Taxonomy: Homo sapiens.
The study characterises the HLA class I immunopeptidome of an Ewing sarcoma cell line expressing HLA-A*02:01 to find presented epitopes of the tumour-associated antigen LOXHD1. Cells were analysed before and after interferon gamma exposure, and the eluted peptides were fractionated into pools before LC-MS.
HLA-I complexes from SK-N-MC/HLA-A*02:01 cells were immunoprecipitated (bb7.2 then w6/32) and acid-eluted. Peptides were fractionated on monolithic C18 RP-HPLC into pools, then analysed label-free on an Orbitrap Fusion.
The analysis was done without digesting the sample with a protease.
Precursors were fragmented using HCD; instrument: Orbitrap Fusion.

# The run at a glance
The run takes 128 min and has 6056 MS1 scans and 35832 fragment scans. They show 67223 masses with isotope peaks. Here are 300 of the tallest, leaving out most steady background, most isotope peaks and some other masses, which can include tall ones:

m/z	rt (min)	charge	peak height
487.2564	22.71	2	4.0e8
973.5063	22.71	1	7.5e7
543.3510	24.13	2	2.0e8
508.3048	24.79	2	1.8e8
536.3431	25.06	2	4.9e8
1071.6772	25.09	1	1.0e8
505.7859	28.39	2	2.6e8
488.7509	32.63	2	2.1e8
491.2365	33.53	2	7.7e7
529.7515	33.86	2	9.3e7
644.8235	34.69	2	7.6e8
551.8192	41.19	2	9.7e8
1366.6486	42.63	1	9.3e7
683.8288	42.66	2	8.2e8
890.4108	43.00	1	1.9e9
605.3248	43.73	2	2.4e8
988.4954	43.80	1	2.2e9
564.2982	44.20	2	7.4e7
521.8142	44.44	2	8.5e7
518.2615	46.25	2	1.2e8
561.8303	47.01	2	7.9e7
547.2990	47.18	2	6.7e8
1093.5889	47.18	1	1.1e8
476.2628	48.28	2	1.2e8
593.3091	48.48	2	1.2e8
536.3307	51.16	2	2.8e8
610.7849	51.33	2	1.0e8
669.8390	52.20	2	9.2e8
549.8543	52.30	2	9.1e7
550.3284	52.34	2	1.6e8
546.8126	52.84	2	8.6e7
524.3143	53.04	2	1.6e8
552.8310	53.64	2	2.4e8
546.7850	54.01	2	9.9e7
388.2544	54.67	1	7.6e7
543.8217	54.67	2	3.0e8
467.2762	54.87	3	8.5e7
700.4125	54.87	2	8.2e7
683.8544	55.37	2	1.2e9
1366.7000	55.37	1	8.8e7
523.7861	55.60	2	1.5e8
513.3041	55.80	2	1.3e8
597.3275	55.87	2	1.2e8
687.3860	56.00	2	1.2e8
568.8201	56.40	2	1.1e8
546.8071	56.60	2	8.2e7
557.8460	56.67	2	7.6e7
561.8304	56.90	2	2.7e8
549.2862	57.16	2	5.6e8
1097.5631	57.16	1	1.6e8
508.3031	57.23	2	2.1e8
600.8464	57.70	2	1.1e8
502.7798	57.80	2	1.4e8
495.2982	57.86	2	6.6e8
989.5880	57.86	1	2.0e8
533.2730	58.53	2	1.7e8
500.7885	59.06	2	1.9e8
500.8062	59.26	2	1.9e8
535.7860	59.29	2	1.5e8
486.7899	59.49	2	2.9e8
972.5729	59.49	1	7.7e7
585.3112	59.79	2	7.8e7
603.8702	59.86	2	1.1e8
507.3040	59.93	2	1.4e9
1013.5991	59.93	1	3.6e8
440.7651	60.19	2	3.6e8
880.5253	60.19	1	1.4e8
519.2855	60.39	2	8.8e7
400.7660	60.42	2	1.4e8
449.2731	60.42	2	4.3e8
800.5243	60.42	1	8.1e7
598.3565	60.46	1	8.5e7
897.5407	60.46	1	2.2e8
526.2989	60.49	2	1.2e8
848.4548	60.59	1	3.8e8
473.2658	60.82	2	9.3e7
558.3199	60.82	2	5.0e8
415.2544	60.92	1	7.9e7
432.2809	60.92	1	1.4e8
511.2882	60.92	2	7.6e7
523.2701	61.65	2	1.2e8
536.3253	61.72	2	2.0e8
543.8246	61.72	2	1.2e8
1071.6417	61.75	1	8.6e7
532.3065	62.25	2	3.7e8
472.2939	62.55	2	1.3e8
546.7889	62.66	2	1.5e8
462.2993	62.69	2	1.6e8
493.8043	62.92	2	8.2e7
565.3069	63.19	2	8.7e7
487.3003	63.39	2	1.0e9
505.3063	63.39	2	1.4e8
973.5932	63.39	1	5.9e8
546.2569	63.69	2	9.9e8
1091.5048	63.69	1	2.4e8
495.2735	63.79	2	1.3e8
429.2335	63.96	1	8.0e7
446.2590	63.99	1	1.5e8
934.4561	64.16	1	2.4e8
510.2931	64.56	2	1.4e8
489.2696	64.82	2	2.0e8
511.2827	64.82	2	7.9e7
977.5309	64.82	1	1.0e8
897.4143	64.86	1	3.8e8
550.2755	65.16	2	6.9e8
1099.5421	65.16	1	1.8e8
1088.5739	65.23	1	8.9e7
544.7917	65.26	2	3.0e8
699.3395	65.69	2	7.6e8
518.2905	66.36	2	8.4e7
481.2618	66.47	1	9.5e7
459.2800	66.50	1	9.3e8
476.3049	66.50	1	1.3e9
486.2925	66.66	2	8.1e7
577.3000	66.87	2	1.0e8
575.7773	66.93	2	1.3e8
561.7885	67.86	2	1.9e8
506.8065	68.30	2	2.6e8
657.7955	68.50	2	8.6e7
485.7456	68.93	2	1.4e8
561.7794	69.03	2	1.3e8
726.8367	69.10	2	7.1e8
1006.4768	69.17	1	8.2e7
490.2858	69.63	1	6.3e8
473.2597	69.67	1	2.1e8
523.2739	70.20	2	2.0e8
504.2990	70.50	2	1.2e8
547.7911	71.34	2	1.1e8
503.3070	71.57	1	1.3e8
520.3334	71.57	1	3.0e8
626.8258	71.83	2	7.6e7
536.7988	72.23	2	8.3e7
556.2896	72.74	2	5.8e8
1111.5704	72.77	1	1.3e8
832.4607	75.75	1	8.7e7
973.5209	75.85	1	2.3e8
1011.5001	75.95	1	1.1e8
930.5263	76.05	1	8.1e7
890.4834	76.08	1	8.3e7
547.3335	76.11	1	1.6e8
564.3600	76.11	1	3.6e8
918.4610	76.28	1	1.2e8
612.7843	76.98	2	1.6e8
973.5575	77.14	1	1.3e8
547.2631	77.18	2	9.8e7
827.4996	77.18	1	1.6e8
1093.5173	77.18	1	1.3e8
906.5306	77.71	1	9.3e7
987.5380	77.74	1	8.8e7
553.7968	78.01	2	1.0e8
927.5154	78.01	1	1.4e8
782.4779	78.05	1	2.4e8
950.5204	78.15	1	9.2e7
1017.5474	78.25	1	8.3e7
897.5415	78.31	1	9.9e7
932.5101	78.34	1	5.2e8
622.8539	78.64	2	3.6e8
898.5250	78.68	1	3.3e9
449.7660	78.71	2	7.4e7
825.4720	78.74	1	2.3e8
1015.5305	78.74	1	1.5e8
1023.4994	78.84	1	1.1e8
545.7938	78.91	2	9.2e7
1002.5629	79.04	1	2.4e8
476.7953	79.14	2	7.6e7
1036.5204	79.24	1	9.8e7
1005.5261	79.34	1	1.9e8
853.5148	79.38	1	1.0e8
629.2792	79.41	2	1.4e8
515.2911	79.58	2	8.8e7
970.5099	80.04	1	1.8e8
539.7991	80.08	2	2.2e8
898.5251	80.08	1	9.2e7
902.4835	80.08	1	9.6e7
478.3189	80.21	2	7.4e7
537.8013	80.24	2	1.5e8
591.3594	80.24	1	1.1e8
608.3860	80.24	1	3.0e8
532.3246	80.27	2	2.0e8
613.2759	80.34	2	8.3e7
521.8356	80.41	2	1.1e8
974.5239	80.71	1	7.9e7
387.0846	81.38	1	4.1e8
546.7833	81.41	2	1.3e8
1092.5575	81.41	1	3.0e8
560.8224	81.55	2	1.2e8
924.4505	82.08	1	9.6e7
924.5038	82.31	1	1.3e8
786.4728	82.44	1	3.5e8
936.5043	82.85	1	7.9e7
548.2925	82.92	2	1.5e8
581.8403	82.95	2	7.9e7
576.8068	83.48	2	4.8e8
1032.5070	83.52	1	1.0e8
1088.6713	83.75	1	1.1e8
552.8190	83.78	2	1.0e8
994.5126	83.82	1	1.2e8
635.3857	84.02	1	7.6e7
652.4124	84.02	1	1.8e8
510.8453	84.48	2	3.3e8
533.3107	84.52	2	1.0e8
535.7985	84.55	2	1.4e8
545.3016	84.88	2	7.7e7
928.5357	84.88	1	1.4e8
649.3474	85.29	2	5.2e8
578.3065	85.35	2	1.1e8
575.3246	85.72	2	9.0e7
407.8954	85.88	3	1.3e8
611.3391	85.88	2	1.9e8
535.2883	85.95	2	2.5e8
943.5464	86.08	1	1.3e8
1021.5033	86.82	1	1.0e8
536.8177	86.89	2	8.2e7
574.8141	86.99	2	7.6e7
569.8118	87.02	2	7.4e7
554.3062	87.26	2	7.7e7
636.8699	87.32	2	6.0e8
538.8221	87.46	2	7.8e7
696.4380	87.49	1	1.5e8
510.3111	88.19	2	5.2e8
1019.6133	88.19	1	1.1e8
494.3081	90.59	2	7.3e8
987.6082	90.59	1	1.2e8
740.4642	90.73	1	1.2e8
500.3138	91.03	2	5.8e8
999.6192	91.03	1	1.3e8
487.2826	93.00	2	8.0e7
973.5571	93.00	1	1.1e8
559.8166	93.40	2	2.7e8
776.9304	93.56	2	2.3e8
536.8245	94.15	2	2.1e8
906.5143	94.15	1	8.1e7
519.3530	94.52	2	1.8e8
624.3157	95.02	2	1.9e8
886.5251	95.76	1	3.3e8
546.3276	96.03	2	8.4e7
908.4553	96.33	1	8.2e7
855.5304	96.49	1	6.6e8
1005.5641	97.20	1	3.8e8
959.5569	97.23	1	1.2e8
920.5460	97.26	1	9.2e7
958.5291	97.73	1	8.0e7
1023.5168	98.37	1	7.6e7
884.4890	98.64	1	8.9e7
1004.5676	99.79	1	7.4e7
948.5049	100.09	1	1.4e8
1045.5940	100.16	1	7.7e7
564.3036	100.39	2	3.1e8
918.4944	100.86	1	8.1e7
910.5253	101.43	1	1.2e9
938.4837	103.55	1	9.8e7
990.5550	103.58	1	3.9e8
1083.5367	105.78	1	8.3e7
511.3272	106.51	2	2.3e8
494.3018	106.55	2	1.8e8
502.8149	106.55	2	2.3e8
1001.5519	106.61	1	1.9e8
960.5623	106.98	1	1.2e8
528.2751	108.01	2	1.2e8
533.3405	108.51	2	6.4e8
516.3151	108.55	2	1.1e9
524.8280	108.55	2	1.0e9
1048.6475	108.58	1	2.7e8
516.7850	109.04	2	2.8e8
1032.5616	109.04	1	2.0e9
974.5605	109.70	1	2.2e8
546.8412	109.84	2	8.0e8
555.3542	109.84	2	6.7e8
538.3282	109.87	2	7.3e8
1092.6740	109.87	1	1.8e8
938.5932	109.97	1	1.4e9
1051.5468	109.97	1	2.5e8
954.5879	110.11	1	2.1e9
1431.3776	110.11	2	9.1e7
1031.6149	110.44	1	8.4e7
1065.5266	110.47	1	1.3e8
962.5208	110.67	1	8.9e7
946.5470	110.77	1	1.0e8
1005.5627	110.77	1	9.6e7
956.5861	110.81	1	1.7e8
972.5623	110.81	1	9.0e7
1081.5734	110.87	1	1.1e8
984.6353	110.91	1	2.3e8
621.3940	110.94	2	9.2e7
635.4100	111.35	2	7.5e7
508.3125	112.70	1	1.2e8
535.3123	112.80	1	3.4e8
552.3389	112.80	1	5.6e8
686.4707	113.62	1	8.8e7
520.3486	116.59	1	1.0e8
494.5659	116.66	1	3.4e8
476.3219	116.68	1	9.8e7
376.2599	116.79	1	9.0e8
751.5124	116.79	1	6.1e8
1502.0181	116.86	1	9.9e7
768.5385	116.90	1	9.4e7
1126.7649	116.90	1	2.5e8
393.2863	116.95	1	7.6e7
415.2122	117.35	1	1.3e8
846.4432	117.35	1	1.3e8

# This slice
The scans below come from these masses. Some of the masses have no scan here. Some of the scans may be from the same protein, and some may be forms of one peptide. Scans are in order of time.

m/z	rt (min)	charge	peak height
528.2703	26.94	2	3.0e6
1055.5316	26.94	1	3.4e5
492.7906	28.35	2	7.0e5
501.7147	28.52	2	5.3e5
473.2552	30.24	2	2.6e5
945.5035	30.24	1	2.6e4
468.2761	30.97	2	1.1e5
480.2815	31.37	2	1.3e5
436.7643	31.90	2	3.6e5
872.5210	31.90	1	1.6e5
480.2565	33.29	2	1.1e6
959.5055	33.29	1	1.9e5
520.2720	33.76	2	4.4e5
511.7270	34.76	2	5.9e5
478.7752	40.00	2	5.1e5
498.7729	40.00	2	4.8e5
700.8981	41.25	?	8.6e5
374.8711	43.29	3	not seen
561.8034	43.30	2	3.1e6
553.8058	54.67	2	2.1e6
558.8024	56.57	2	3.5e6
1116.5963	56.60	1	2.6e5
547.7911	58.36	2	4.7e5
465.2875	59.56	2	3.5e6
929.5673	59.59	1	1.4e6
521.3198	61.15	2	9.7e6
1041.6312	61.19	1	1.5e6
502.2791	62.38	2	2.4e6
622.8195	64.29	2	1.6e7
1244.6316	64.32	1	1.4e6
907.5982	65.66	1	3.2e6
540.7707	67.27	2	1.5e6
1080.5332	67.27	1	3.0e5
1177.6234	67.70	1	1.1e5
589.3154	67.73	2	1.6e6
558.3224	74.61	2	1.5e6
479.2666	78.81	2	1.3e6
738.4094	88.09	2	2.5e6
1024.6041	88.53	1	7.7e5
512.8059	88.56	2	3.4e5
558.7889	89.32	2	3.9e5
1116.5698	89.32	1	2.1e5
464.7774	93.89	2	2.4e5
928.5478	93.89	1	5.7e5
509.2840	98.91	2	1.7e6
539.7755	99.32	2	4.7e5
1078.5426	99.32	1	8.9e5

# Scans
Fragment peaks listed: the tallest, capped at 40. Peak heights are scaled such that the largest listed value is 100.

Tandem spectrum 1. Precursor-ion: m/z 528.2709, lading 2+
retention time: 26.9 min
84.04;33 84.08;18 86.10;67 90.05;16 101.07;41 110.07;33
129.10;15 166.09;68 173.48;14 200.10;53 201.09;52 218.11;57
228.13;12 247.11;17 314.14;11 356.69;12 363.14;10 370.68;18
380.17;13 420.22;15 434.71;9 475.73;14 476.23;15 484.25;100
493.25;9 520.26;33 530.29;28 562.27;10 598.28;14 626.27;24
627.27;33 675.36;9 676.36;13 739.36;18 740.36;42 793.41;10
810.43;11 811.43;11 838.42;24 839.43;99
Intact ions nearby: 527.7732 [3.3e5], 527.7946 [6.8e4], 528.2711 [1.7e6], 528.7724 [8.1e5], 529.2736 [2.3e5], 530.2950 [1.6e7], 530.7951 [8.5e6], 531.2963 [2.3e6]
Candidate: VM(ox)QNHIVQA
Match confidence: very high, 99%
Explained peaks:
imm(L/I)	86.10
y2+	218.11
y2-H2O+	200.10
y2-NH3+	201.09
imm(Q)	101.07
imm(Q-NH3)	84.04
imm(H)	110.07
b7+	838.42
b5+	626.27
b6+	739.36
b2+	247.11
y1+	90.05
a5+	598.28
int. QNH	380.17
a7+ isotope	811.43
a7+	810.43
b5-CH4SO+	562.27
b6-CH4SO+	675.36
int. QNHI	493.25

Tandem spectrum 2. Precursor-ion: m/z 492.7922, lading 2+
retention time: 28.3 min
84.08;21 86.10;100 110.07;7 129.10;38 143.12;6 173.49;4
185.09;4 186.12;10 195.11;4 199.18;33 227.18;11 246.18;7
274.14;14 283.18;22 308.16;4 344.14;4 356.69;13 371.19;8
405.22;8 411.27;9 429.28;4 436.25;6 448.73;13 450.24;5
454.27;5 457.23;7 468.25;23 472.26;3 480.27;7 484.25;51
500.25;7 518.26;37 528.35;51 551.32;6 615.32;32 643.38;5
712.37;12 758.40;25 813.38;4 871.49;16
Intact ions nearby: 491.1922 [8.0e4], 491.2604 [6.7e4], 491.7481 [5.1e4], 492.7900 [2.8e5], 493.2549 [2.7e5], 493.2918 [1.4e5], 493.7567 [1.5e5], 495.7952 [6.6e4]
Candidate: ILDDPGKKV
Match confidence: very high, 99%
Explained peaks:
imm(L/I)	86.10
y5+	528.35
a2+	199.18
y7+	758.40
int. PGK	283.18
imm(K-NH3)	84.08
y8+	871.49
b2+	227.18
int. GK	186.12
int. PGKK	411.27
y7-NH3++	371.19
y2+	246.18
b4+	457.23
y8++	436.25
y6+	643.38
int. LDD	344.14
Further peaks fit a co-eluting peptide: KM(ox)LEPPPSA [z=2] - y3+ 274.14, y5+ 468.25, b4+ 518.26, b5+ 615.32, b6+ 712.37

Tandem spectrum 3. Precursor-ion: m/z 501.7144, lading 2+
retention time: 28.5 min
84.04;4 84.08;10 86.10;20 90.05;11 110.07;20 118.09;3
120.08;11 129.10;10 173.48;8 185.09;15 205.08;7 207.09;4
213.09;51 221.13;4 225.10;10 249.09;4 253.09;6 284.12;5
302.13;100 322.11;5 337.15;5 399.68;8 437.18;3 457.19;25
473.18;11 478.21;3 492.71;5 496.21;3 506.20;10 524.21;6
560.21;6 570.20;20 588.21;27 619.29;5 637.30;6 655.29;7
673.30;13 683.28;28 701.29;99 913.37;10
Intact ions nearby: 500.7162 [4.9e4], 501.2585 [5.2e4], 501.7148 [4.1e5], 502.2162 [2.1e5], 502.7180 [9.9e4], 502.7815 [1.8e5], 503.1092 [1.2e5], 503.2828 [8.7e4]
Candidate: TM(ox)DHSIPDA
Match confidence: very high, 99%
Explained peaks:
y3+	302.13
b6+	701.29
int. PD	213.09
b6-H2O+	683.28
b5+	588.21
b8++	457.19
b5-H2O+	570.20
imm(H)	110.07
imm(L/I)	86.10
b2-CH4SO+	185.09
a6+	673.30
y1+	90.05
int. HS	225.10
b8+	913.37
b7++	399.68
y2+	205.08
b5-CH4SO+	524.21
int. DH	253.09
a5+	560.21
b6-CH4SO+	637.30
precursor-H2O++	492.71
y3-H2O+	284.12
b2+	249.09
int. HS-H2O	207.09
b4-CH4SO+	437.18

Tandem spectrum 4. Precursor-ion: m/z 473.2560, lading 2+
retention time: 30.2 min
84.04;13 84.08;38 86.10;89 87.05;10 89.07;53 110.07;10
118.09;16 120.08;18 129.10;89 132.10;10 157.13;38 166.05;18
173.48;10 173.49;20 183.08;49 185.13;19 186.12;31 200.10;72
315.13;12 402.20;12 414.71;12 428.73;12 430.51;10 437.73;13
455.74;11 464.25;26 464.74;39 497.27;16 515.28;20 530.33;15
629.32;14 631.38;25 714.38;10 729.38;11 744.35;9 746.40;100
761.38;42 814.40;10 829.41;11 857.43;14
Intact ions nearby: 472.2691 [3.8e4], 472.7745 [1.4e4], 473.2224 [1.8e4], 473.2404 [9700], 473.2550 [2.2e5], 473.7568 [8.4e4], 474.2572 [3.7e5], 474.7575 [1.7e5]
Candidate: AQDTGKLNV
Match confidence: very high, 99%
Explained peaks:
y7+	746.40
imm(L/I)	86.10
b2+	200.10
b2-NH3+	183.08
precursor-NH3++	464.74
imm(K-NH3)	84.08
int. GK	186.12
precursor-H2O++	464.25
y6+	631.38
y1+	118.09
y5+	530.33
y8-NH3+	857.43
y8++	437.73
imm(Q-NH3)	84.04
b8++	414.71
y8-H2O++	428.73
b3+	315.13
int. DTGK	402.20
y7-NH3+	729.38
b7+	714.38
imm(N)	87.05

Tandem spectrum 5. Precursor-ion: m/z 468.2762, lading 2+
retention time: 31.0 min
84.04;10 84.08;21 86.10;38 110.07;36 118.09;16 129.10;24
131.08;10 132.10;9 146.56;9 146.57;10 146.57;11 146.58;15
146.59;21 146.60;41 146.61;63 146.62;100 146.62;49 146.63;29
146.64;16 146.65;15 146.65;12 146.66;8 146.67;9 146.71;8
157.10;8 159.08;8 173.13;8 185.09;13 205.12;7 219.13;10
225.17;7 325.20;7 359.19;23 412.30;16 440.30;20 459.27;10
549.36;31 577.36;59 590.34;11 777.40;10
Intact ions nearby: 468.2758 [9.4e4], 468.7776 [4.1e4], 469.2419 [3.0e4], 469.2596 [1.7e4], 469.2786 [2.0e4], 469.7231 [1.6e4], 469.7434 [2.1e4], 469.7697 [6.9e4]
Candidate: RLAVHPSGV
Match confidence: high, 90%
Explained peaks:
b5+	577.36
imm(L/I)	86.10
imm(H)	110.07
a5+	549.36
y4+	359.19
b4+	440.30
a4+	412.30
y1+	118.09
precursor-H2O++	459.27
y2-H2O+	157.10

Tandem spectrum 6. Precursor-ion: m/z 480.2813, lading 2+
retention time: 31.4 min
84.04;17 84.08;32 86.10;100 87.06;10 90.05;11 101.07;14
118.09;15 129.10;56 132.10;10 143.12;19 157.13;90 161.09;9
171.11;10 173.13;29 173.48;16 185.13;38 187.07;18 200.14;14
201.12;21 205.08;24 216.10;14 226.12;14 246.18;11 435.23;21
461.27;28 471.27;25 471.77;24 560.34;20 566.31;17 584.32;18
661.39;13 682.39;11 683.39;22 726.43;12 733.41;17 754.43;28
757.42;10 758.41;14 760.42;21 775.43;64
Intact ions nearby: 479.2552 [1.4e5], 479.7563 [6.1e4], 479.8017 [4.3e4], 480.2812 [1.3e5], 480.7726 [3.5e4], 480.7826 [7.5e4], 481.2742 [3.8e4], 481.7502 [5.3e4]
Candidate: AINTVTNKV
Match confidence: very high, 99%
Explained peaks:
imm(L/I)	86.10
a2+	157.13
y7+	775.43
b2+	185.13
imm(K-NH3)	84.08
int. TV-CO	173.13
y4+	461.27
precursor-H2O++	471.27
precursor-NH3++	471.77
int. TV	201.12
y5+	560.34
y1+	118.09
int. NT	216.10
y7-NH3+	758.41
y6+	661.39
y2+	246.18
imm(N)	87.06
y7-H2O+	757.42

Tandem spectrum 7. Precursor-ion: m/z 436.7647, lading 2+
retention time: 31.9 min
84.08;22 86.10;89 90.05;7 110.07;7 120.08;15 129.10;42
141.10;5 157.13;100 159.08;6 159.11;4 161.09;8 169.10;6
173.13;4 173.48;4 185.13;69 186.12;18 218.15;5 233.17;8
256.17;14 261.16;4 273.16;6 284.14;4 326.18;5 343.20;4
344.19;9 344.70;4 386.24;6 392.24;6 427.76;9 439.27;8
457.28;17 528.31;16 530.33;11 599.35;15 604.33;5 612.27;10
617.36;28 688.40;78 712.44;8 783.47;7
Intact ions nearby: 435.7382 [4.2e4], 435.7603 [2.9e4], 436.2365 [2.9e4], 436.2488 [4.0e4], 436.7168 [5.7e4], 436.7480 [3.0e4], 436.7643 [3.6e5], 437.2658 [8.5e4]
Candidate: ALASGKIAAA
Match confidence: high, 95%
Explained peaks:
a2+	157.13
imm(L/I)	86.10
y8+	688.40
b2+	185.13
y7+	617.36
imm(K-NH3)	84.08
int. GK	186.12
b6+	528.31
y7-H2O+	599.35
b3+	256.17
y6+	530.33
int. ASGK	344.19
precursor-H2O++	427.76
y2+	161.09
b8+	712.44
y1+	90.05
b9+	783.47
int. AS	159.08
int. SGKI	386.24
b9++	392.24
int. SGK	273.16
y8++	344.70
b4+	343.20

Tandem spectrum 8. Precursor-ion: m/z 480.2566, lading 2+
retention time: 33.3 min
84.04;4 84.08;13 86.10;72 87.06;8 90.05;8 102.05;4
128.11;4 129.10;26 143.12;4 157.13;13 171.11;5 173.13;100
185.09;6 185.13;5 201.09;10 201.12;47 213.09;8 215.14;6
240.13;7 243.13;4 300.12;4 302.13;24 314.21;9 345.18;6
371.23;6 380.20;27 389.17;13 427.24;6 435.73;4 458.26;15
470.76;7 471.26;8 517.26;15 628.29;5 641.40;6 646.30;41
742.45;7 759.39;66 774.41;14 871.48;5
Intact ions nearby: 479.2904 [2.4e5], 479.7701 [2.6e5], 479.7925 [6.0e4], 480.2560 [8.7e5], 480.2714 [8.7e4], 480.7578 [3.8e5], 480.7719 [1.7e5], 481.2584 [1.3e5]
Candidate: SLIEKSPDA
Match confidence: very high, 99%
Explained peaks:
a2+	173.13
imm(L/I)	86.10
y7+	759.39
b2+	201.12
y6+	646.30
y7++	380.20
y3+	302.13
y5+	517.26
int. IEKS	458.26
y4+	389.17
imm(K-NH3)	84.08
b3+	314.21
int. PD	213.09
y1+	90.05
int. EKS	345.18
int. SP	185.09
int. IEK	371.23
int. IE-CO	215.14
y6-H2O+	628.29
imm(E)	102.05
int. IE	243.13
int. SPD	300.12
imm(E-H2O)	84.04
b8++	435.73

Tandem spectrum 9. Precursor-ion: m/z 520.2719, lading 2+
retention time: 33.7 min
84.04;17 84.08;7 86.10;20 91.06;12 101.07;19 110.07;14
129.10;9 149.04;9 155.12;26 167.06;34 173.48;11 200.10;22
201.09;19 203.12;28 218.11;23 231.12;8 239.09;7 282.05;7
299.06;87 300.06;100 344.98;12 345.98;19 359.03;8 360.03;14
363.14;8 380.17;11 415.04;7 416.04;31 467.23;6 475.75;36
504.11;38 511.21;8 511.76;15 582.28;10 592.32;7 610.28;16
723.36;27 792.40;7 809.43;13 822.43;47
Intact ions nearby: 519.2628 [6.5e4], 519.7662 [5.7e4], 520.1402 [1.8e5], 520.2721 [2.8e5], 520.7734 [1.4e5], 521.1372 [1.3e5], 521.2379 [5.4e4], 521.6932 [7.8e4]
Against scan 1, the neutral mass is about 16.00 Da lighter. The peaks in common include scan 1's y2+. Moved by the same mass: that scan's b2+ to 231.12, b5+ to 610.28, b6+ to 723.36, b7+ to 822.43.
Candidate: VMQNHIVQA
Match confidence: very high, 99%
Explained peaks:
b7+	822.43
b8++	475.75
a2+	203.12
b6+	723.36
y2+	218.11
y2-H2O+	200.10
imm(L/I)	86.10
imm(Q)	101.07
y2-NH3+	201.09
imm(Q-NH3)	84.04
b5+	610.28
precursor-NH3++	511.76
imm(H)	110.07
y7+	809.43
int. QNH	380.17
a5+	582.28
b2+	231.12
int. MQNH	511.21
y7-NH3+	792.40
b8-NH3++	467.23

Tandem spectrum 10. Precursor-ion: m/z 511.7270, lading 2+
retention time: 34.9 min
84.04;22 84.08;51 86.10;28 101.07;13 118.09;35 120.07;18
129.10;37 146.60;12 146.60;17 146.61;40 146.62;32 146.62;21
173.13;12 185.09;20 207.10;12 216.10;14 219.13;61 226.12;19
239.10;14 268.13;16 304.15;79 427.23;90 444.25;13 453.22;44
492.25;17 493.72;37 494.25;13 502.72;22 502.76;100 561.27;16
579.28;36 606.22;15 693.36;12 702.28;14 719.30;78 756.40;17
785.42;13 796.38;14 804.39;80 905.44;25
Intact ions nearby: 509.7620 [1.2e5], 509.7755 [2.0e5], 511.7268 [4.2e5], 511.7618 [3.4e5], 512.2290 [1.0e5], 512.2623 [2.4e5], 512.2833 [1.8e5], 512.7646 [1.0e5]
Candidate: SQM(ox)ENLPST
Match confidence: very high, 99%
Explained peaks:
y3+	304.15
b6+	719.30
imm(L/I)	86.10
imm(E-H2O)	84.04
precursor-H2O++	502.72
y1+	120.07
b5+	606.22
b6-NH3+	702.28
b2+	216.10
imm(Q)	101.07
y2+	207.10

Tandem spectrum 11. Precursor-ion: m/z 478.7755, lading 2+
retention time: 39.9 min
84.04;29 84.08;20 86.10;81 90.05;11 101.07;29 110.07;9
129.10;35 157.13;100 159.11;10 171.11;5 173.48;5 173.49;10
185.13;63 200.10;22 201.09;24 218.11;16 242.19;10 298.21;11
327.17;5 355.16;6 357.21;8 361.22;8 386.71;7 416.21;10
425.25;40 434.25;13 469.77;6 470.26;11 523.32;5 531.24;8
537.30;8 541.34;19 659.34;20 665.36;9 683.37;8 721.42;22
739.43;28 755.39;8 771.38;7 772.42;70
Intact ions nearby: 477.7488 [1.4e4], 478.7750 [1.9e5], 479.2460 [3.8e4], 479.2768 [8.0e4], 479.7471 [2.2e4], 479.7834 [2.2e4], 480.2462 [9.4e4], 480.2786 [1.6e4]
Candidate: ALLKDPTQA
Match confidence: very high, 99%
Explained peaks:
a2+	157.13
imm(L/I)	86.10
y7+	772.42
b2+	185.13
b8-H2O++	425.25
imm(Q)	101.07
imm(Q-NH3)	84.04
b7+	739.43
y2-NH3+	201.09
b7-H2O+	721.42
y2-H2O+	200.10
y6+	659.34
imm(K-NH3)	84.08
b5+	541.34
y2+	218.11
b8++	434.25
precursor-NH3++	470.26
b3+	298.21
y1+	90.05
int. LK	242.19
y4+	416.21
int. LKD	357.21
b7-H2O++	361.22
y7-NH3+	755.39
y5+	531.24
y7++	386.71
precursor-H2O++	469.77
b5-H2O+	523.32
int. PTQ	327.17

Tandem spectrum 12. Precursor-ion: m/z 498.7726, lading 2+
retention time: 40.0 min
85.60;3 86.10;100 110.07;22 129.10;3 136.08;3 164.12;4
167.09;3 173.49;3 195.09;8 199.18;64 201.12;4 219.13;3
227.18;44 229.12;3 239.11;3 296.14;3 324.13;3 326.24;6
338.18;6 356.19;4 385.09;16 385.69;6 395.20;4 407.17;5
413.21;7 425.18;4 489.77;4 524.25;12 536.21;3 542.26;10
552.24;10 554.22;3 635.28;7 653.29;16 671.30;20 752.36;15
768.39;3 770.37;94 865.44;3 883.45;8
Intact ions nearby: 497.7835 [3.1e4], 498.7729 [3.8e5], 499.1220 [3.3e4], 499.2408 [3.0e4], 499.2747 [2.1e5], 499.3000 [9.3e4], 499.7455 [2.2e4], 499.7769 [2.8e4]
Candidate: IIVEEGHTV
Match confidence: very high, 99%
Explained peaks:
imm(L/I)	86.10
y7+	770.37
a2+	199.18
b2+	227.18
imm(H)	110.07
y6+	671.30
y6-H2O+	653.29
y7-H2O+	752.36
y5-H2O+	524.25
y5+	542.26
y8+	883.45
int. GH	195.09
y4+	413.21
y3-H2O+	338.18
b3+	326.24
y7++	385.69
y2-H2O+	201.12
y3+	356.19
int. EGHT	425.18
y4-H2O+	395.20
precursor-H2O++	489.77
int. VE	229.12
int. GH-CO	167.09
int. EGH	324.13
int. GHT	296.14
y2+	219.13
int. HT	239.11
y8-H2O+	865.44

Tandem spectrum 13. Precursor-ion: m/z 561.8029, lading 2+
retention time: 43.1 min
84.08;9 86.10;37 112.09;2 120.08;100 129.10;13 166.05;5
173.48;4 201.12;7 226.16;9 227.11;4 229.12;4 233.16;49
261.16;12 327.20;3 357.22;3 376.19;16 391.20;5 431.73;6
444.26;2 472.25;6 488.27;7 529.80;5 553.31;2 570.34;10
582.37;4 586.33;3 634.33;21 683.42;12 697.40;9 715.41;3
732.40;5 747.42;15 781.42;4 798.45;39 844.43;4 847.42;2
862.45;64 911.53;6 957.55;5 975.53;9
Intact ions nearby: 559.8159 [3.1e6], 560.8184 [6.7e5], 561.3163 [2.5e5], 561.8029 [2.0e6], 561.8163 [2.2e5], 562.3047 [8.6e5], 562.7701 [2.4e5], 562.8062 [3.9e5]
Candidate: FLDISRPKM(ox)
Match confidence: very high, 99%
Explained peaks:
imm(F)	120.08
y7+	862.45
a2+	233.16
y7-CH4SO+	798.45
imm(L/I)	86.10
y5+	634.33
b3+	376.19
y6+	747.42
y6-CH4SO+	683.42
b2+	261.16
y5-CH4SO+	570.34
int. PK	226.16
imm(K-NH3)	84.08
y8+	975.53
y8++	488.27
int. IS	201.12
y8-CH4SO+	911.53
int. DISR	472.25
y7++	431.73
precursor-CH4SO++	529.80
b6+	732.40
b8+	957.55
y1+	166.05
y3+	391.20
y7-H2O+	844.43
int. LD	229.12
y3-CH4SO+	327.20
int. ISR	357.22
imm(R-NH3)	112.09

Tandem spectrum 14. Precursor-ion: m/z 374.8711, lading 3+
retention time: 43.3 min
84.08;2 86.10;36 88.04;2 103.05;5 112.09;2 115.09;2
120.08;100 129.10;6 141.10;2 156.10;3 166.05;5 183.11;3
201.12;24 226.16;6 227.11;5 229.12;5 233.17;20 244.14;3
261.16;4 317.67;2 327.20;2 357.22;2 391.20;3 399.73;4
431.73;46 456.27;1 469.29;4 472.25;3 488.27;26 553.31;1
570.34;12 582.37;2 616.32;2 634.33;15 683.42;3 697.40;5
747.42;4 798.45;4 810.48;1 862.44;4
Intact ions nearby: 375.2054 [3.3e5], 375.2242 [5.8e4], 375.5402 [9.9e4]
The same neutral mass as scan 13, at another charge and at about the same time. Shared peaks include scan 13's b2+, y1+, y3+, y5+, y6+, y7+, y7++ and y8++.
Candidate: FLDISRPKM(ox)
Match confidence: very high, 99%
Explained peaks:
imm(F)	120.08
y7++	431.73
imm(L/I)	86.10
y8++	488.27
int. IS	201.12
a2+	233.17
y5+	634.33
y5-CH4SO+	570.34
int. PK	226.16
y1+	166.05
int. LD	229.12
b2+	261.16
y7-CH4SO+	798.45
int. SRPK	469.29
y7+	862.44
y6+	747.42
y7-CH4SO++	399.73
int. IS-H2O	183.11
y6-CH4SO+	683.42
int. SR	244.14
int. DISR	472.25
y3+	391.20
imm(K-NH3)	84.08
imm(R-NH3)	112.09
y3-CH4SO+	327.20
y5-H2O+	616.32
imm(D)	88.04
int. ISR	357.22
y5++	317.67
y8-CH4SO++	456.27

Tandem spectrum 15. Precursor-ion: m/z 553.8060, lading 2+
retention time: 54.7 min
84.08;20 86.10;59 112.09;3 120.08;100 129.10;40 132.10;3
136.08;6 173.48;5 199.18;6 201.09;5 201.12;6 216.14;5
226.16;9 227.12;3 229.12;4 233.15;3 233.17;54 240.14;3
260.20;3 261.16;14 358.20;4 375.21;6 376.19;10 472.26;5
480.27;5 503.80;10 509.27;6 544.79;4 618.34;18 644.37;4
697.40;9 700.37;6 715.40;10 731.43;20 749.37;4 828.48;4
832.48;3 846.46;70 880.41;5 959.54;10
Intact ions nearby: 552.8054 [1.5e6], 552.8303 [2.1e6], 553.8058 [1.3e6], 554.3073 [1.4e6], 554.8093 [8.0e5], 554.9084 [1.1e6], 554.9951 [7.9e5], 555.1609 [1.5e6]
Against scan 13, the neutral mass is about 15.99 Da lighter. Recurring here: that scan's b2+ and b3+. Shifted by that mass: scan 13's y3+ to 375.21, y5+ to 618.34, y6+ to 731.43, y7+ to 846.46, y8+ to 959.54.
Candidate: FLDISRPKM
Match confidence: very high, 99%
Explained peaks:
imm(F)	120.08
y7+	846.46
imm(L/I)	86.10
a2+	233.17
y6+	731.43
imm(K-NH3)	84.08
y5+	618.34
b2+	261.16
b3+	376.19
y8+	959.54
int. PK	226.16
int. IS	201.12
y3+	375.21
int. DISR	472.26
y8++	480.27
int. LD	229.12
imm(R-NH3)	112.09

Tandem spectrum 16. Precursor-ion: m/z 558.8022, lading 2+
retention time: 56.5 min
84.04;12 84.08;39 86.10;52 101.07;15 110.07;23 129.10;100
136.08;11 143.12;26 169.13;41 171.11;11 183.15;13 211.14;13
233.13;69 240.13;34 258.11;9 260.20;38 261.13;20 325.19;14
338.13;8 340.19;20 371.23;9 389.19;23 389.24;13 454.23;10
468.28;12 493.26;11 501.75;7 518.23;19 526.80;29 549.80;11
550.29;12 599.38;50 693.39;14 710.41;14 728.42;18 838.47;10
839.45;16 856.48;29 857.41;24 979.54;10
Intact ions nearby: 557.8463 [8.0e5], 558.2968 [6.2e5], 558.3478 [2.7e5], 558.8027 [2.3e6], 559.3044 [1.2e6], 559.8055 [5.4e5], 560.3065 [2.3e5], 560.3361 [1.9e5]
Candidate: M(ox)LQEPLEKL
Match confidence: very high, 99%
Explained peaks:
a2+	233.13
imm(L/I)	86.10
y5+	599.38
imm(K-NH3)	84.08
y2+	260.20
y7+	856.48
precursor-CH4SO++	526.80
b7+	857.41
b3+	389.19
b2+	261.13
int. EPL	340.19
b4+	518.23
y6+	728.42
y7-NH3+	839.45
imm(Q)	101.07
y6-H2O+	710.41
b3-CH4SO+	325.19
int. PL	211.14
int. PL-CO	183.15
y3+	389.24
int. PLEK	468.28
imm(E-H2O)	84.04
precursor-NH3++	550.29
b8++	493.26
precursor-H2O++	549.80
b4-CH4SO+	454.23
y7-H2O+	838.47
int. QE	258.11
y3-H2O+	371.23

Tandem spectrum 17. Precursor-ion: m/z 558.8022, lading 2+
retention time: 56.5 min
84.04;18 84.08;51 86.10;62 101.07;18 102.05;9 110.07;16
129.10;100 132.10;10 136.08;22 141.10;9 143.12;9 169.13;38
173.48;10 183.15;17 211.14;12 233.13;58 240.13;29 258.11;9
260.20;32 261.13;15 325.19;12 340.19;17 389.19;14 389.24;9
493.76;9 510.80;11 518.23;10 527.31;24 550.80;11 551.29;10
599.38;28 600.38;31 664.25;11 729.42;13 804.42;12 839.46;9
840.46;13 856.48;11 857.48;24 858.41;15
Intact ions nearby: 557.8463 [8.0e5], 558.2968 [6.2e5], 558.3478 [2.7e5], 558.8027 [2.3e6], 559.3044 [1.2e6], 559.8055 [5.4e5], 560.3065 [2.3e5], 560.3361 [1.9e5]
Same precursor as scan 16 and at about the same time. Recurring here: scan 16's b2+, b3+, b4+, y2+, y3+, y5+ and y7+.
Candidate: M(ox)LQEPLEKL
Match confidence: very high, 99%
Explained peaks:
imm(L/I)	86.10
a2+	233.13
imm(K-NH3)	84.08
y2+	260.20
y5+	599.38
imm(Q)	101.07
imm(E-H2O)	84.04
int. EPL	340.19
b2+	261.13
b3+	389.19
b3-CH4SO+	325.19
y7+	856.48
y1+	132.10
b4+	518.23
imm(E)	102.05
y3+	389.24

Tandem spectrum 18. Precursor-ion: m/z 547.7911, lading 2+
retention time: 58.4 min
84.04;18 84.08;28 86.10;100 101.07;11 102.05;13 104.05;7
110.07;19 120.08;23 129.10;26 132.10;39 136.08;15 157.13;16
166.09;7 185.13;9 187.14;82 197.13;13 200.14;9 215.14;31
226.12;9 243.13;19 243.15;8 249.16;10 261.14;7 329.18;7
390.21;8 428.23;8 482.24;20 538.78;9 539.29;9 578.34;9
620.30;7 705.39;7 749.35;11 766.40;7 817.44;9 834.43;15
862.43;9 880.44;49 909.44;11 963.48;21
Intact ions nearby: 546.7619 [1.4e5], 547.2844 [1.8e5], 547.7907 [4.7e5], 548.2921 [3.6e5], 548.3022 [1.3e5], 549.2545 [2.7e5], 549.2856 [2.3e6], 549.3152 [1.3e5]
Candidate: TLNKFTEEL
Match confidence: very high, 99%
Explained peaks:
imm(L/I)	86.10
a2+	187.14
y7+	880.44
y1+	132.10
b2+	215.14
imm(K-NH3)	84.08
imm(F)	120.08
b8+	963.48
b8++	482.24
y2-H2O+	243.13
imm(E-H2O)	84.04
b7+	834.43
b2-H2O+	197.13
imm(E)	102.05
y7-H2O+	862.43
precursor-H2O++	538.78
int. NK	243.15
int. NKF	390.21
y2+	261.14
b6+	705.39
y6+	766.40
b3+	329.18

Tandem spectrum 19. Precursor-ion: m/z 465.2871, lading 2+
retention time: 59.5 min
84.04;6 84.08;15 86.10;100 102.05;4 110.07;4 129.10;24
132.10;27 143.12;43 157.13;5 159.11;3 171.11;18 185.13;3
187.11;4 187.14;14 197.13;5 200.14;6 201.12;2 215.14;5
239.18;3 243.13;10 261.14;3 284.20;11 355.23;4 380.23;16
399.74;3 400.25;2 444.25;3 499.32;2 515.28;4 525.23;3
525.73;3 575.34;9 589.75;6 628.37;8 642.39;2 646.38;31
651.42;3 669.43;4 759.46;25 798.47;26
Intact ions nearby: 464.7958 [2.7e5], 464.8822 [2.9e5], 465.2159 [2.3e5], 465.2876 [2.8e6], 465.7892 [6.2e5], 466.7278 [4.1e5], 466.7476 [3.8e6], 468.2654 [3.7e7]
Candidate: GLIAKSVEI
Match confidence: very high, 99%
Explained peaks:
imm(L/I)	86.10
a2+	143.12
y6+	646.38
y1+	132.10
b8+	798.47
y7+	759.46
b2+	171.11
y7++	380.23
imm(K-NH3)	84.08
b3+	284.20
y2-H2O+	243.13
y5+	575.34
y6-H2O+	628.37
int. AK	200.14
imm(E-H2O)	84.04
int. IA-CO	157.13
b7+	669.43
b4+	355.23
imm(E)	102.05
int. SV	187.11
int. IA	185.13
y2+	261.14
b7-H2O+	651.42
int. SV-CO	159.11
b8++	399.74
int. KSVE	444.25
int. IAKS	400.25

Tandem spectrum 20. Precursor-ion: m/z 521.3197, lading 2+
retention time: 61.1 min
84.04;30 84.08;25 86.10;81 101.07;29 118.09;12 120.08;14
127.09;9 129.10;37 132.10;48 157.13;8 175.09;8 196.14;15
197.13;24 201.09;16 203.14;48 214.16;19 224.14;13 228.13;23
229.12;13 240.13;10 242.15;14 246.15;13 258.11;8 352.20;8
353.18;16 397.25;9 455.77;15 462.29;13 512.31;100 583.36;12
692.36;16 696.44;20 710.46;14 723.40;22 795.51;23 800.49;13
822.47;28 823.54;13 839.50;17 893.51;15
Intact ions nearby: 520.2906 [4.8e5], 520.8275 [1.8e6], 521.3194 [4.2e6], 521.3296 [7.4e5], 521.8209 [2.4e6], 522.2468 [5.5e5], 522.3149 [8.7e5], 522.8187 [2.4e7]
Candidate: QLQEKLVAL
Match confidence: high, 85%
Explained peaks:
precursor-H2O++	512.31
imm(L/I)	86.10
y1+	132.10
y2+	203.14
imm(E-H2O)	84.04
a1+	101.07
b7-NH3+	822.47
imm(K-NH3)	84.08
b6-NH3+	723.40
a2+	214.16
b7+	839.50
b3-NH3+	353.18
b8++	455.77
b8-NH3+	893.51
b2+	242.15
b2-H2O+	224.14
y7+	800.49
int. QE	258.11
b3-H2O+	352.20

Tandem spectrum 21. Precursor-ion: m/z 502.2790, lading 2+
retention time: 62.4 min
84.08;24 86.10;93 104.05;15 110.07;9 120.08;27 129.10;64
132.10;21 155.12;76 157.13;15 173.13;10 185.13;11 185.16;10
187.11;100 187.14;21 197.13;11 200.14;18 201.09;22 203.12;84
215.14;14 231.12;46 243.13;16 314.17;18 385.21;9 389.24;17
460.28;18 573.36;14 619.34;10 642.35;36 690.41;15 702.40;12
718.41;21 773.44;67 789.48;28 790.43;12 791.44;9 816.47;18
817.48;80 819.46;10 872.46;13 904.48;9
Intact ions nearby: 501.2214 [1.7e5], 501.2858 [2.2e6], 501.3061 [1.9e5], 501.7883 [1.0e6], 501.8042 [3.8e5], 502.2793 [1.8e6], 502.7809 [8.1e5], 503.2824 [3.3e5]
Candidate: VMAELAKEL
Match confidence: very high, 99%
Explained peaks:
imm(L/I)	86.10
a2+	203.12
y7+	773.44
b2+	231.12
imm(K-NH3)	84.08
y1+	132.10
int. AEL	314.17
y4+	460.28
y3+	389.24
y2-H2O+	243.13
imm(M)	104.05
y5+	573.36
b8+	872.46
y6+	702.40
y8+	904.48
int. AELA	385.21

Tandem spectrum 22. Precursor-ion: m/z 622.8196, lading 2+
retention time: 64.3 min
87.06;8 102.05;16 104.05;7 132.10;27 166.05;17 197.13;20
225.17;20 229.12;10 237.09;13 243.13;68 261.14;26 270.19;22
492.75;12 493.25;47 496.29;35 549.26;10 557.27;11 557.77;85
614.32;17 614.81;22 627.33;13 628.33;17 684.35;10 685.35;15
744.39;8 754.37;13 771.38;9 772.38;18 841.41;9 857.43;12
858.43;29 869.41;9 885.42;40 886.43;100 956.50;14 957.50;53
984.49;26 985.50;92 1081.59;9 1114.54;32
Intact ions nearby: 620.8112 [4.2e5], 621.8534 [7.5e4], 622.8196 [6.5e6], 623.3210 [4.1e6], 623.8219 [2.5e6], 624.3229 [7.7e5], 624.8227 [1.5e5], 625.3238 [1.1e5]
Candidate: RLPEMGSNVEL
Match confidence: very high, 99%
Explained peaks:
y2-H2O+	243.13
b8+	885.42
b4+	496.29
y1+	132.10
y2+	261.14
b9+	984.49
b2+	270.19
imm(E)	102.05
a9+	956.50
b5+	627.33
b9++	492.75
a8+	857.43
b10++	557.27
b6+	684.35
b7+	771.38
imm(N)	87.06
imm(M)	104.05

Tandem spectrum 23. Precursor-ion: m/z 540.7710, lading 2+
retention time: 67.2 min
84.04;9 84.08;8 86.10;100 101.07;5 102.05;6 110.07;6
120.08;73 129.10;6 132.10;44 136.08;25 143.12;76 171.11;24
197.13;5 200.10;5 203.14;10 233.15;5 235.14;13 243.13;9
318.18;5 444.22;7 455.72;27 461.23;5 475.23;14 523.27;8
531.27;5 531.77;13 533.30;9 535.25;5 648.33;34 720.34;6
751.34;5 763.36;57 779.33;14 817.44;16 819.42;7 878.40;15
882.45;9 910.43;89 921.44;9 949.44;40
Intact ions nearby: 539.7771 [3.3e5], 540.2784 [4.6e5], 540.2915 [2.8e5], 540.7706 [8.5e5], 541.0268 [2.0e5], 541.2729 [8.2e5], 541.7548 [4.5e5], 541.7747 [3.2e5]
Candidate: GLFDDRSSAI
Match confidence: very high, 99%
Explained peaks:
imm(L/I)	86.10
y8+	910.43
a2+	143.12
imm(F)	120.08
y7+	763.36
y1+	132.10
b9+	949.44
y6+	648.33
y8++	455.72
b2+	171.11
b8+	878.40
b9++	475.23
precursor-H2O++	531.77
y2+	203.14
a9+	921.44
y5+	533.30
b3+	318.18

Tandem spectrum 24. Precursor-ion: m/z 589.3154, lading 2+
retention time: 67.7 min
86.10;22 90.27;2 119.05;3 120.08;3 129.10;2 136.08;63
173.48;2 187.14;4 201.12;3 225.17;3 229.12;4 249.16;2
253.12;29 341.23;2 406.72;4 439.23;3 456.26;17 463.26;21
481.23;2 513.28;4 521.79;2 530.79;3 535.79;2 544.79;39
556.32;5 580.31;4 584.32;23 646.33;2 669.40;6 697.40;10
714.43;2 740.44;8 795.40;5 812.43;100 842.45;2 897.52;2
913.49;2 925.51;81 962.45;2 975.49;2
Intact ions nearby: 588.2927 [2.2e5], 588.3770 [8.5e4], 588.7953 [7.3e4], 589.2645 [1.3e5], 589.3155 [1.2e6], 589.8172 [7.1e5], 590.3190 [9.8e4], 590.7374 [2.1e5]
Candidate: RLADGAIDLYA
Match confidence: very high, 99%
Explained peaks:
b8+	812.43
b9+	925.51
imm(Y)	136.08
b10++	544.79
y2+	253.12
b6+	584.32
imm(L/I)	86.10
b9++	463.26
b4+	456.26
b7+	697.40
a7+	669.40
a6+	556.32
b8-NH3+	795.40
int. ID	229.12
b5+	513.28
precursor-H2O++	580.31
b8++	406.72
b4-NH3+	439.23
int. ID-CO	201.12
a9+	897.52
b3+	341.23
b10-H2O++	535.79
y4+	481.23

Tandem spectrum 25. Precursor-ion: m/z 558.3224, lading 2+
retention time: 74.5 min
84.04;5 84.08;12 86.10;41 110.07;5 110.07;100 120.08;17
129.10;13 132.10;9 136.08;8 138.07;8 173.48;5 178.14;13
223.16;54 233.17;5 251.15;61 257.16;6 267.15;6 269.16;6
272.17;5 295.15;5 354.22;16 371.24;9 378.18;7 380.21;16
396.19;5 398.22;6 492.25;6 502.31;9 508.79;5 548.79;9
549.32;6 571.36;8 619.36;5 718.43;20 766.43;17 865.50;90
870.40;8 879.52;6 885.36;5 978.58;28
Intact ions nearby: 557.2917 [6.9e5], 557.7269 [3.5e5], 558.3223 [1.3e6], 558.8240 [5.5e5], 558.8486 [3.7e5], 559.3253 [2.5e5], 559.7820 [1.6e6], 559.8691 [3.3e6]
Candidate: HLFFTVPRV
Match confidence: very high, 99%
Explained peaks:
imm(H)	110.07
y7+	865.50
b2+	251.15
a2+	223.16
imm(L/I)	86.10
y8+	978.58
y6+	718.43
imm(F)	120.08
y3-NH3+	354.22
b3-H2O+	380.21
y3+	371.24
y5+	571.36
int. FFT-H2O	378.18
precursor-H2O++	549.32
y2-NH3+	257.16
b3+	398.22
int. FF-CO	267.15
int. FF	295.15
int. FFT	396.19

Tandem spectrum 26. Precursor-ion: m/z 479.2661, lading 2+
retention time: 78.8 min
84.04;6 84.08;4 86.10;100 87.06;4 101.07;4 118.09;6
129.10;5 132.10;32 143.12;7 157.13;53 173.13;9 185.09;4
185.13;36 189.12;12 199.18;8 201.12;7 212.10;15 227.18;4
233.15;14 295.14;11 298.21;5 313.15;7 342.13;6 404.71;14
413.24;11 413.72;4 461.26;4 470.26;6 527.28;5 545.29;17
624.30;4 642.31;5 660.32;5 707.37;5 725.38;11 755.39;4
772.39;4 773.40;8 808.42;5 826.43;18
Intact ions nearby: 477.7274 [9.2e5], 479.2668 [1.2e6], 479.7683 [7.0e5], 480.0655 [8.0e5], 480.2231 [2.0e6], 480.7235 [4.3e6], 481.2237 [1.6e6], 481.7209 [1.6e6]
Candidate: ALLDPNTTL
Match confidence: very high, 99%
Explained peaks:
imm(L/I)	86.10
a2+	157.13
b2+	185.13
y1+	132.10
b8+	826.43
y5+	545.29
int. PN	212.10
y2+	233.15
b7+	725.38
b4+	413.24
int. PNT-H2O	295.14
y7+	773.40
int. LL-CO	199.18
int. PNT	313.15
precursor-H2O++	470.26
b3+	298.21
b8-H2O+	808.42
y6-H2O+	642.31
y6+	660.32
b7-H2O+	707.37
y5-H2O+	527.28
int. LL	227.18
y7-H2O+	755.39
imm(N)	87.06

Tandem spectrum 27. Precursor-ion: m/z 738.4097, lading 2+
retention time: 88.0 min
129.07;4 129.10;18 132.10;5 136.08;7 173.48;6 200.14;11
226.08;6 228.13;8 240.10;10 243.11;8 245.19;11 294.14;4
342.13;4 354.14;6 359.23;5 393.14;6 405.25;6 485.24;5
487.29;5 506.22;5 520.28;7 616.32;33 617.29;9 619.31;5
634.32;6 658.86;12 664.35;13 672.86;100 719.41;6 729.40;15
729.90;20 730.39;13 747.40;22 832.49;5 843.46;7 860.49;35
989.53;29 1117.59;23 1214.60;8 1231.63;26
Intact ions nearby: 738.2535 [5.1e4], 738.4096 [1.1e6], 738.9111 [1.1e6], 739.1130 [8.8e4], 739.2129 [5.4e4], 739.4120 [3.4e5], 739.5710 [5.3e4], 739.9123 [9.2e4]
Candidate: KLYDNLLEQNLI
Match confidence: very high, 99%
Explained peaks:
b11++	672.86
b7+	860.49
b8+	989.53
b10+	1231.63
b9+	1117.59
b6+	747.40
precursor-NH3++	729.90
b11-NH3++	664.35
int. NL-CO	200.14
y2+	245.19
b5-NH3+	617.29
int. QN	243.11
int. NL	228.13
b10-NH3+	1214.60
imm(Y)	136.08
b4+	520.28
b7-NH3+	843.46
b5+	634.32
b3+	405.25
a6+	719.41
int. YDN	393.14
y4+	487.29
int. LYDN	506.22
a7+	832.49
y1+	132.10
y3+	359.23
int. LEQN	485.24

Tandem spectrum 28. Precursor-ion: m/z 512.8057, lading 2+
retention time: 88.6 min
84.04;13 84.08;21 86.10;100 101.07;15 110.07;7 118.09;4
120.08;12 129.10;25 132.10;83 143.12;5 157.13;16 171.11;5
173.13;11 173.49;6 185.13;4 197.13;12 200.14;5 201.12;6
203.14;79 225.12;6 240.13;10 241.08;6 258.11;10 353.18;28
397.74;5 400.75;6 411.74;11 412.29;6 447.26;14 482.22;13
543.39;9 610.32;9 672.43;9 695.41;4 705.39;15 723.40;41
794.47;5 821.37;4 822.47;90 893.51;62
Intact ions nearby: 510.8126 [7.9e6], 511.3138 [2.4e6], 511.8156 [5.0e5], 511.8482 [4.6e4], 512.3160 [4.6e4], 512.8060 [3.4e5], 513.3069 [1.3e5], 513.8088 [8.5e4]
Against scan 20, the neutral mass is about 17.03 Da lighter. The peaks in common include scan 20's y1+ and y2+. Moved by the same mass, divided by the ion's charge: scan 20's b2+ to 225.12, b7+ to 822.47, b8++ to 447.26.
Candidate: (pyro)-QLQEKLVAL
Match confidence: very high, 99%
Explained peaks:
imm(L/I)	86.10
b7+	822.47
y1+	132.10
y2+	203.14
b8+	893.51
b6+	723.40
b3+	353.18
imm(K-NH3)	84.08
b6-H2O+	705.39
imm(Q)	101.07
b8++	447.26
a1+	84.04
b4+	482.22
a2+	197.13
b7++	411.74
int. QE	258.11
y5+	543.39
y6+	672.43
b5+	610.32
b2+	225.12
int. KLVA	412.29
y7++	400.75
int. VA-CO	143.12
int. VA	171.11
y2-H2O+	185.13
a6+	695.41

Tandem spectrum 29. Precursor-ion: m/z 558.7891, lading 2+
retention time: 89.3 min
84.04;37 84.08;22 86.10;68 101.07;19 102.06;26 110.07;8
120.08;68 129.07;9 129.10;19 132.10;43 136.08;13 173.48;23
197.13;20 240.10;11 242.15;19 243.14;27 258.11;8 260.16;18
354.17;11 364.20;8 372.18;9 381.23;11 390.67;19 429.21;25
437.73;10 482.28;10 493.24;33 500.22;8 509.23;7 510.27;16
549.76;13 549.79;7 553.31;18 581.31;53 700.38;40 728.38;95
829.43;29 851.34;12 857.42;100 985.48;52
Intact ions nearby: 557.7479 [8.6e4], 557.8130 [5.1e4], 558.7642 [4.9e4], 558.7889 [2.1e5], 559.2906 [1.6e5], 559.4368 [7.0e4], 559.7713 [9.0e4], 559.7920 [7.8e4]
Candidate: (pyro)-QLREAFEQL
Match confidence: very high, 99%
Explained peaks:
b7+	857.42
b6+	728.38
imm(L/I)	86.10
imm(F)	120.08
b5+	581.31
b8+	985.48
y1+	132.10
a6+	700.38
a1+	84.04
b8++	493.24
a7+	829.43
y2-NH3+	243.14
imm(E)	102.06
b7++	429.21
a2+	197.13
imm(Q)	101.07
y2-H2O+	242.15
a5+	553.31
y2+	260.16
b4+	510.27
int. EQ-H2O	240.10
b3+	381.23
y7-H2O++	437.73
a4+	482.28
y3-NH3+	372.18
int. EQ	258.11
b3-NH3+	364.20

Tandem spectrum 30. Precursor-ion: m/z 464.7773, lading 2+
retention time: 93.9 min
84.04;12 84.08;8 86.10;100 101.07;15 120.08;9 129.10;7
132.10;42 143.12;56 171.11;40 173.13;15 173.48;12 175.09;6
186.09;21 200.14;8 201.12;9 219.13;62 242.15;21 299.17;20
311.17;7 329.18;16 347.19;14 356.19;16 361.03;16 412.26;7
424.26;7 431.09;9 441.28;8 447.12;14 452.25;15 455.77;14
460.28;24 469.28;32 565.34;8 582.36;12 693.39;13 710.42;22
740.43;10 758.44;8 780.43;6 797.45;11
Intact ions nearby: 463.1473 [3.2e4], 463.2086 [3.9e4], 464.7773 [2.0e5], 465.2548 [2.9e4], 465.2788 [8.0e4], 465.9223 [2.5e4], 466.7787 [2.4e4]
Candidate: AVANILQSL
Match confidence: very high, 99%
Explained peaks:
imm(L/I)	86.10
y2+	219.13
a2+	143.12
y1+	132.10
b2+	171.11
b5+	469.28
y4+	460.28
b7+	710.42
b3+	242.15
int. AN	186.09
int. ANI	299.17
b4+	356.19
y3-H2O+	329.18
b5-NH3+	452.25
imm(Q)	101.07
y3+	347.19
precursor-H2O++	455.77
b7-NH3+	693.39
b6+	582.36
imm(Q-NH3)	84.04
b8+	797.45
y7-H2O+	740.43
y2-H2O+	201.12
y7+	758.44
b6-NH3+	565.34
a5+	441.28
int. ANIL	412.26
b8-NH3+	780.43

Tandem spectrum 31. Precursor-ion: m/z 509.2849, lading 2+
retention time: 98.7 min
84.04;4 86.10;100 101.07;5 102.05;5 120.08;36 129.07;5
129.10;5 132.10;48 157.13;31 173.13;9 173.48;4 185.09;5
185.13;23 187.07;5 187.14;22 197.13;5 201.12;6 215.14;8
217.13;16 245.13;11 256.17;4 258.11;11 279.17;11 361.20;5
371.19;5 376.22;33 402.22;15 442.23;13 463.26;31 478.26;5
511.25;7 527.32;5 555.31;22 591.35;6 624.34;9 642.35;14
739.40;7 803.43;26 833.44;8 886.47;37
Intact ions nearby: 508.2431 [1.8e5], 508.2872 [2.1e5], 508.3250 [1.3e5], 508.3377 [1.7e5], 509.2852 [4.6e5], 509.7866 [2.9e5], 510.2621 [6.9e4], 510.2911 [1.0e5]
Candidate: ALAGEISPFL
Match confidence: very high, 99%
Explained peaks:
imm(L/I)	86.10
y1+	132.10
b9+	886.47
imm(F)	120.08
y3+	376.22
y4+	463.26
a2+	157.13
b2+	185.13
b6+	555.31
int. PF-CO	217.13
b7+	642.35
b5+	442.23
int. PF	245.13
int. AGE	258.11
y2+	279.17
int. IS-CO	173.13
b7-H2O+	624.34
y8+	833.44
b8+	739.40
int. IS	201.12
int. AG-CO	101.07
a6+	527.32
int. LAGE	371.19
imm(E)	102.05
int. GE	187.07
int. AG	129.07
int. SP	185.09
b3+	256.17
imm(E-H2O)	84.04

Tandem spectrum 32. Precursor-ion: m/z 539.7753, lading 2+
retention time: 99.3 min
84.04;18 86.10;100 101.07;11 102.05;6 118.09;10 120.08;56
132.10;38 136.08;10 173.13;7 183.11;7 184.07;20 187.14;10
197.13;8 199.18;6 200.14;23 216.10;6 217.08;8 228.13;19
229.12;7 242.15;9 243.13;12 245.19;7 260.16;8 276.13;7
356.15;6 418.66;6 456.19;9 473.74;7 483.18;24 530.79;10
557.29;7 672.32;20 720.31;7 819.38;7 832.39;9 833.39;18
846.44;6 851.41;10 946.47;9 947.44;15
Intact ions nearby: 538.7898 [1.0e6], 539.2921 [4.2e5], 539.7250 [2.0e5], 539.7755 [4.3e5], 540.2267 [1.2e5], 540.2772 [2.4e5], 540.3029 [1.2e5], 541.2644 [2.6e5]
Candidate: NLSELDFQL
Match confidence: very high, 99%
Explained peaks:
imm(L/I)	86.10
imm(F)	120.08
y1+	132.10
a2+	200.14
b6+	672.32
b2+	228.13
y7-H2O+	833.39
imm(E-H2O)	84.04
b8+	947.44
y2-NH3+	243.13
imm(Q)	101.07
y7+	851.41
y8-H2O+	946.47
y2-H2O+	242.15
int. SE	217.08
y2+	260.16
b7+	819.38
int. FQ	276.13
b5+	557.29
int. LD	229.12
imm(E)	102.05

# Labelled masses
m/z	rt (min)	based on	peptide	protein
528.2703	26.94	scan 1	VM(ox)QNHIVQA	USP36
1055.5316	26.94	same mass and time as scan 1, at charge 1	VM(ox)QNHIVQA	USP36
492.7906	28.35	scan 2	ILDDPGKKV	USP36
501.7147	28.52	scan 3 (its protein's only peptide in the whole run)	TM(ox)DHSIPDA	SDCBP2 (rests on one peptide)
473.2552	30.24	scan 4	AQDTGKLNV	TRRAP
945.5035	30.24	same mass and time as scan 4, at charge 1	AQDTGKLNV	TRRAP
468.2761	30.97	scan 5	RLAVHPSGV	ISG15
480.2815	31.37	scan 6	AINTVTNKV	FOXJ3
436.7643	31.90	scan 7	ALASGKIAAA	GRHPR
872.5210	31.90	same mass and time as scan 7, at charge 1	ALASGKIAAA	GRHPR
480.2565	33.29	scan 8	SLIEKSPDA	TRRAP
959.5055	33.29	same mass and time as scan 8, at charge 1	SLIEKSPDA	TRRAP
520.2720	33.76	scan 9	VMQNHIVQA	USP36
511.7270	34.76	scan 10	SQM(ox)ENLPST	ZNF292
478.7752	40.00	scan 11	ALLKDPTQA	WDFY3
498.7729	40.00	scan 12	IIVEEGHTV	TRRAP
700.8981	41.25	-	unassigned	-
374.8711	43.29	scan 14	FLDISRPKM(ox)	DDB1
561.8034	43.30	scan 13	FLDISRPKM(ox)	DDB1
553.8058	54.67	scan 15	FLDISRPKM	DDB1
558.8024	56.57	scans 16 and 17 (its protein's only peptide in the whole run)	M(ox)LQEPLEKL	COX19 (rests on one peptide)
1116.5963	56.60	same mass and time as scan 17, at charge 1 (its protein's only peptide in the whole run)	M(ox)LQEPLEKL	COX19 (rests on one peptide)
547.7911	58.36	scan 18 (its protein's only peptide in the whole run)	TLNKFTEEL	PTP4A2 (rests on one peptide)
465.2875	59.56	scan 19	GLIAKSVEI	ZNF292
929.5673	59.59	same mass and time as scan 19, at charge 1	GLIAKSVEI	ZNF292
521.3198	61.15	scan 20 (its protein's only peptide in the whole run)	QLQEKLVAL	PHLDB1 (rests on one peptide)
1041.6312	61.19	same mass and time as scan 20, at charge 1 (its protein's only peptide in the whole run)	QLQEKLVAL	PHLDB1 (rests on one peptide)
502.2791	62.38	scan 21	VMAELAKEL	GLRX3
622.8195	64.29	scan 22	RLPEMGSNVEL	TRRAP
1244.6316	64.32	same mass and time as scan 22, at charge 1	RLPEMGSNVEL	TRRAP
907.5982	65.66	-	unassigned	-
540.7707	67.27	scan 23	GLFDDRSSAI	AGFG1
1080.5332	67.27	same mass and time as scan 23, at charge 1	GLFDDRSSAI	AGFG1
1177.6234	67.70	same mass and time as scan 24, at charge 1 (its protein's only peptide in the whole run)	RLADGAIDLYA	ACADVL (rests on one peptide)
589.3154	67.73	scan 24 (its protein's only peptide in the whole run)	RLADGAIDLYA	ACADVL (rests on one peptide)
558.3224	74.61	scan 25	HLFFTVPRV	TRRAP
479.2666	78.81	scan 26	ALLDPNTTL	FOXJ3
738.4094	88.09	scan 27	KLYDNLLEQNLI	PSMD11
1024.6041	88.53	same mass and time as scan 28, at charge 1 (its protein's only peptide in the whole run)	(pyro)-QLQEKLVAL	PHLDB1 (rests on one peptide)
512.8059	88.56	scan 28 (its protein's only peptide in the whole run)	(pyro)-QLQEKLVAL	PHLDB1 (rests on one peptide)
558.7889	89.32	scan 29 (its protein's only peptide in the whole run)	(pyro)-QLREAFEQL	ZWINT (rests on one peptide)
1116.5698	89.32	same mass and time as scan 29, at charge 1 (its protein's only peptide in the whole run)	(pyro)-QLREAFEQL	ZWINT (rests on one peptide)
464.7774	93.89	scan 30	AVANILQSL	WDFY3
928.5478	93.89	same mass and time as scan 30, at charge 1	AVANILQSL	WDFY3
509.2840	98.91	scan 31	ALAGEISPFL	TRRAP
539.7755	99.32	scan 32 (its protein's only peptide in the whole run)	NLSELDFQL	TRAPPC10 (rests on one peptide)
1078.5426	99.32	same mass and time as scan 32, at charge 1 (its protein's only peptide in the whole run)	NLSELDFQL	TRAPPC10 (rests on one peptide)

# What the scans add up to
- Scans 1, 2 and 9: 2 peptides of Ubiquitin carboxyl-terminal hydrolase 36 (USP36, Q9P275). These scans cover residues 169-177 and 528-536 of its 1123 residues.
- Scans 4, 8, 12, 22, 25 and 31: 6 peptides of Transformation/transcription domain-associated protein (TRRAP, Q9Y4A5). These scans cover residues 696-706, 1949-1957, 2353-2361, 2647-2656, 3566-3574 and 3699-3707 of its 3859 residues.
- Scans 6 and 26: 2 peptides of Forkhead box protein J3 (FOXJ3, Q9UPW0). These scans cover residues 58-66 and 203-211 of its 622 residues.
- Scans 10 and 19: 2 peptides of Zinc finger protein 292 (ZNF292, O60281). These scans cover residues 1229-1237 and 1656-1664 of its 2723 residues.
- Scans 11 and 30: 2 peptides of WD repeat and FYVE domain-containing protein 3 (WDFY3, Q8IZQ1). These scans cover residues 518-526 and 877-885 of its 3526 residues.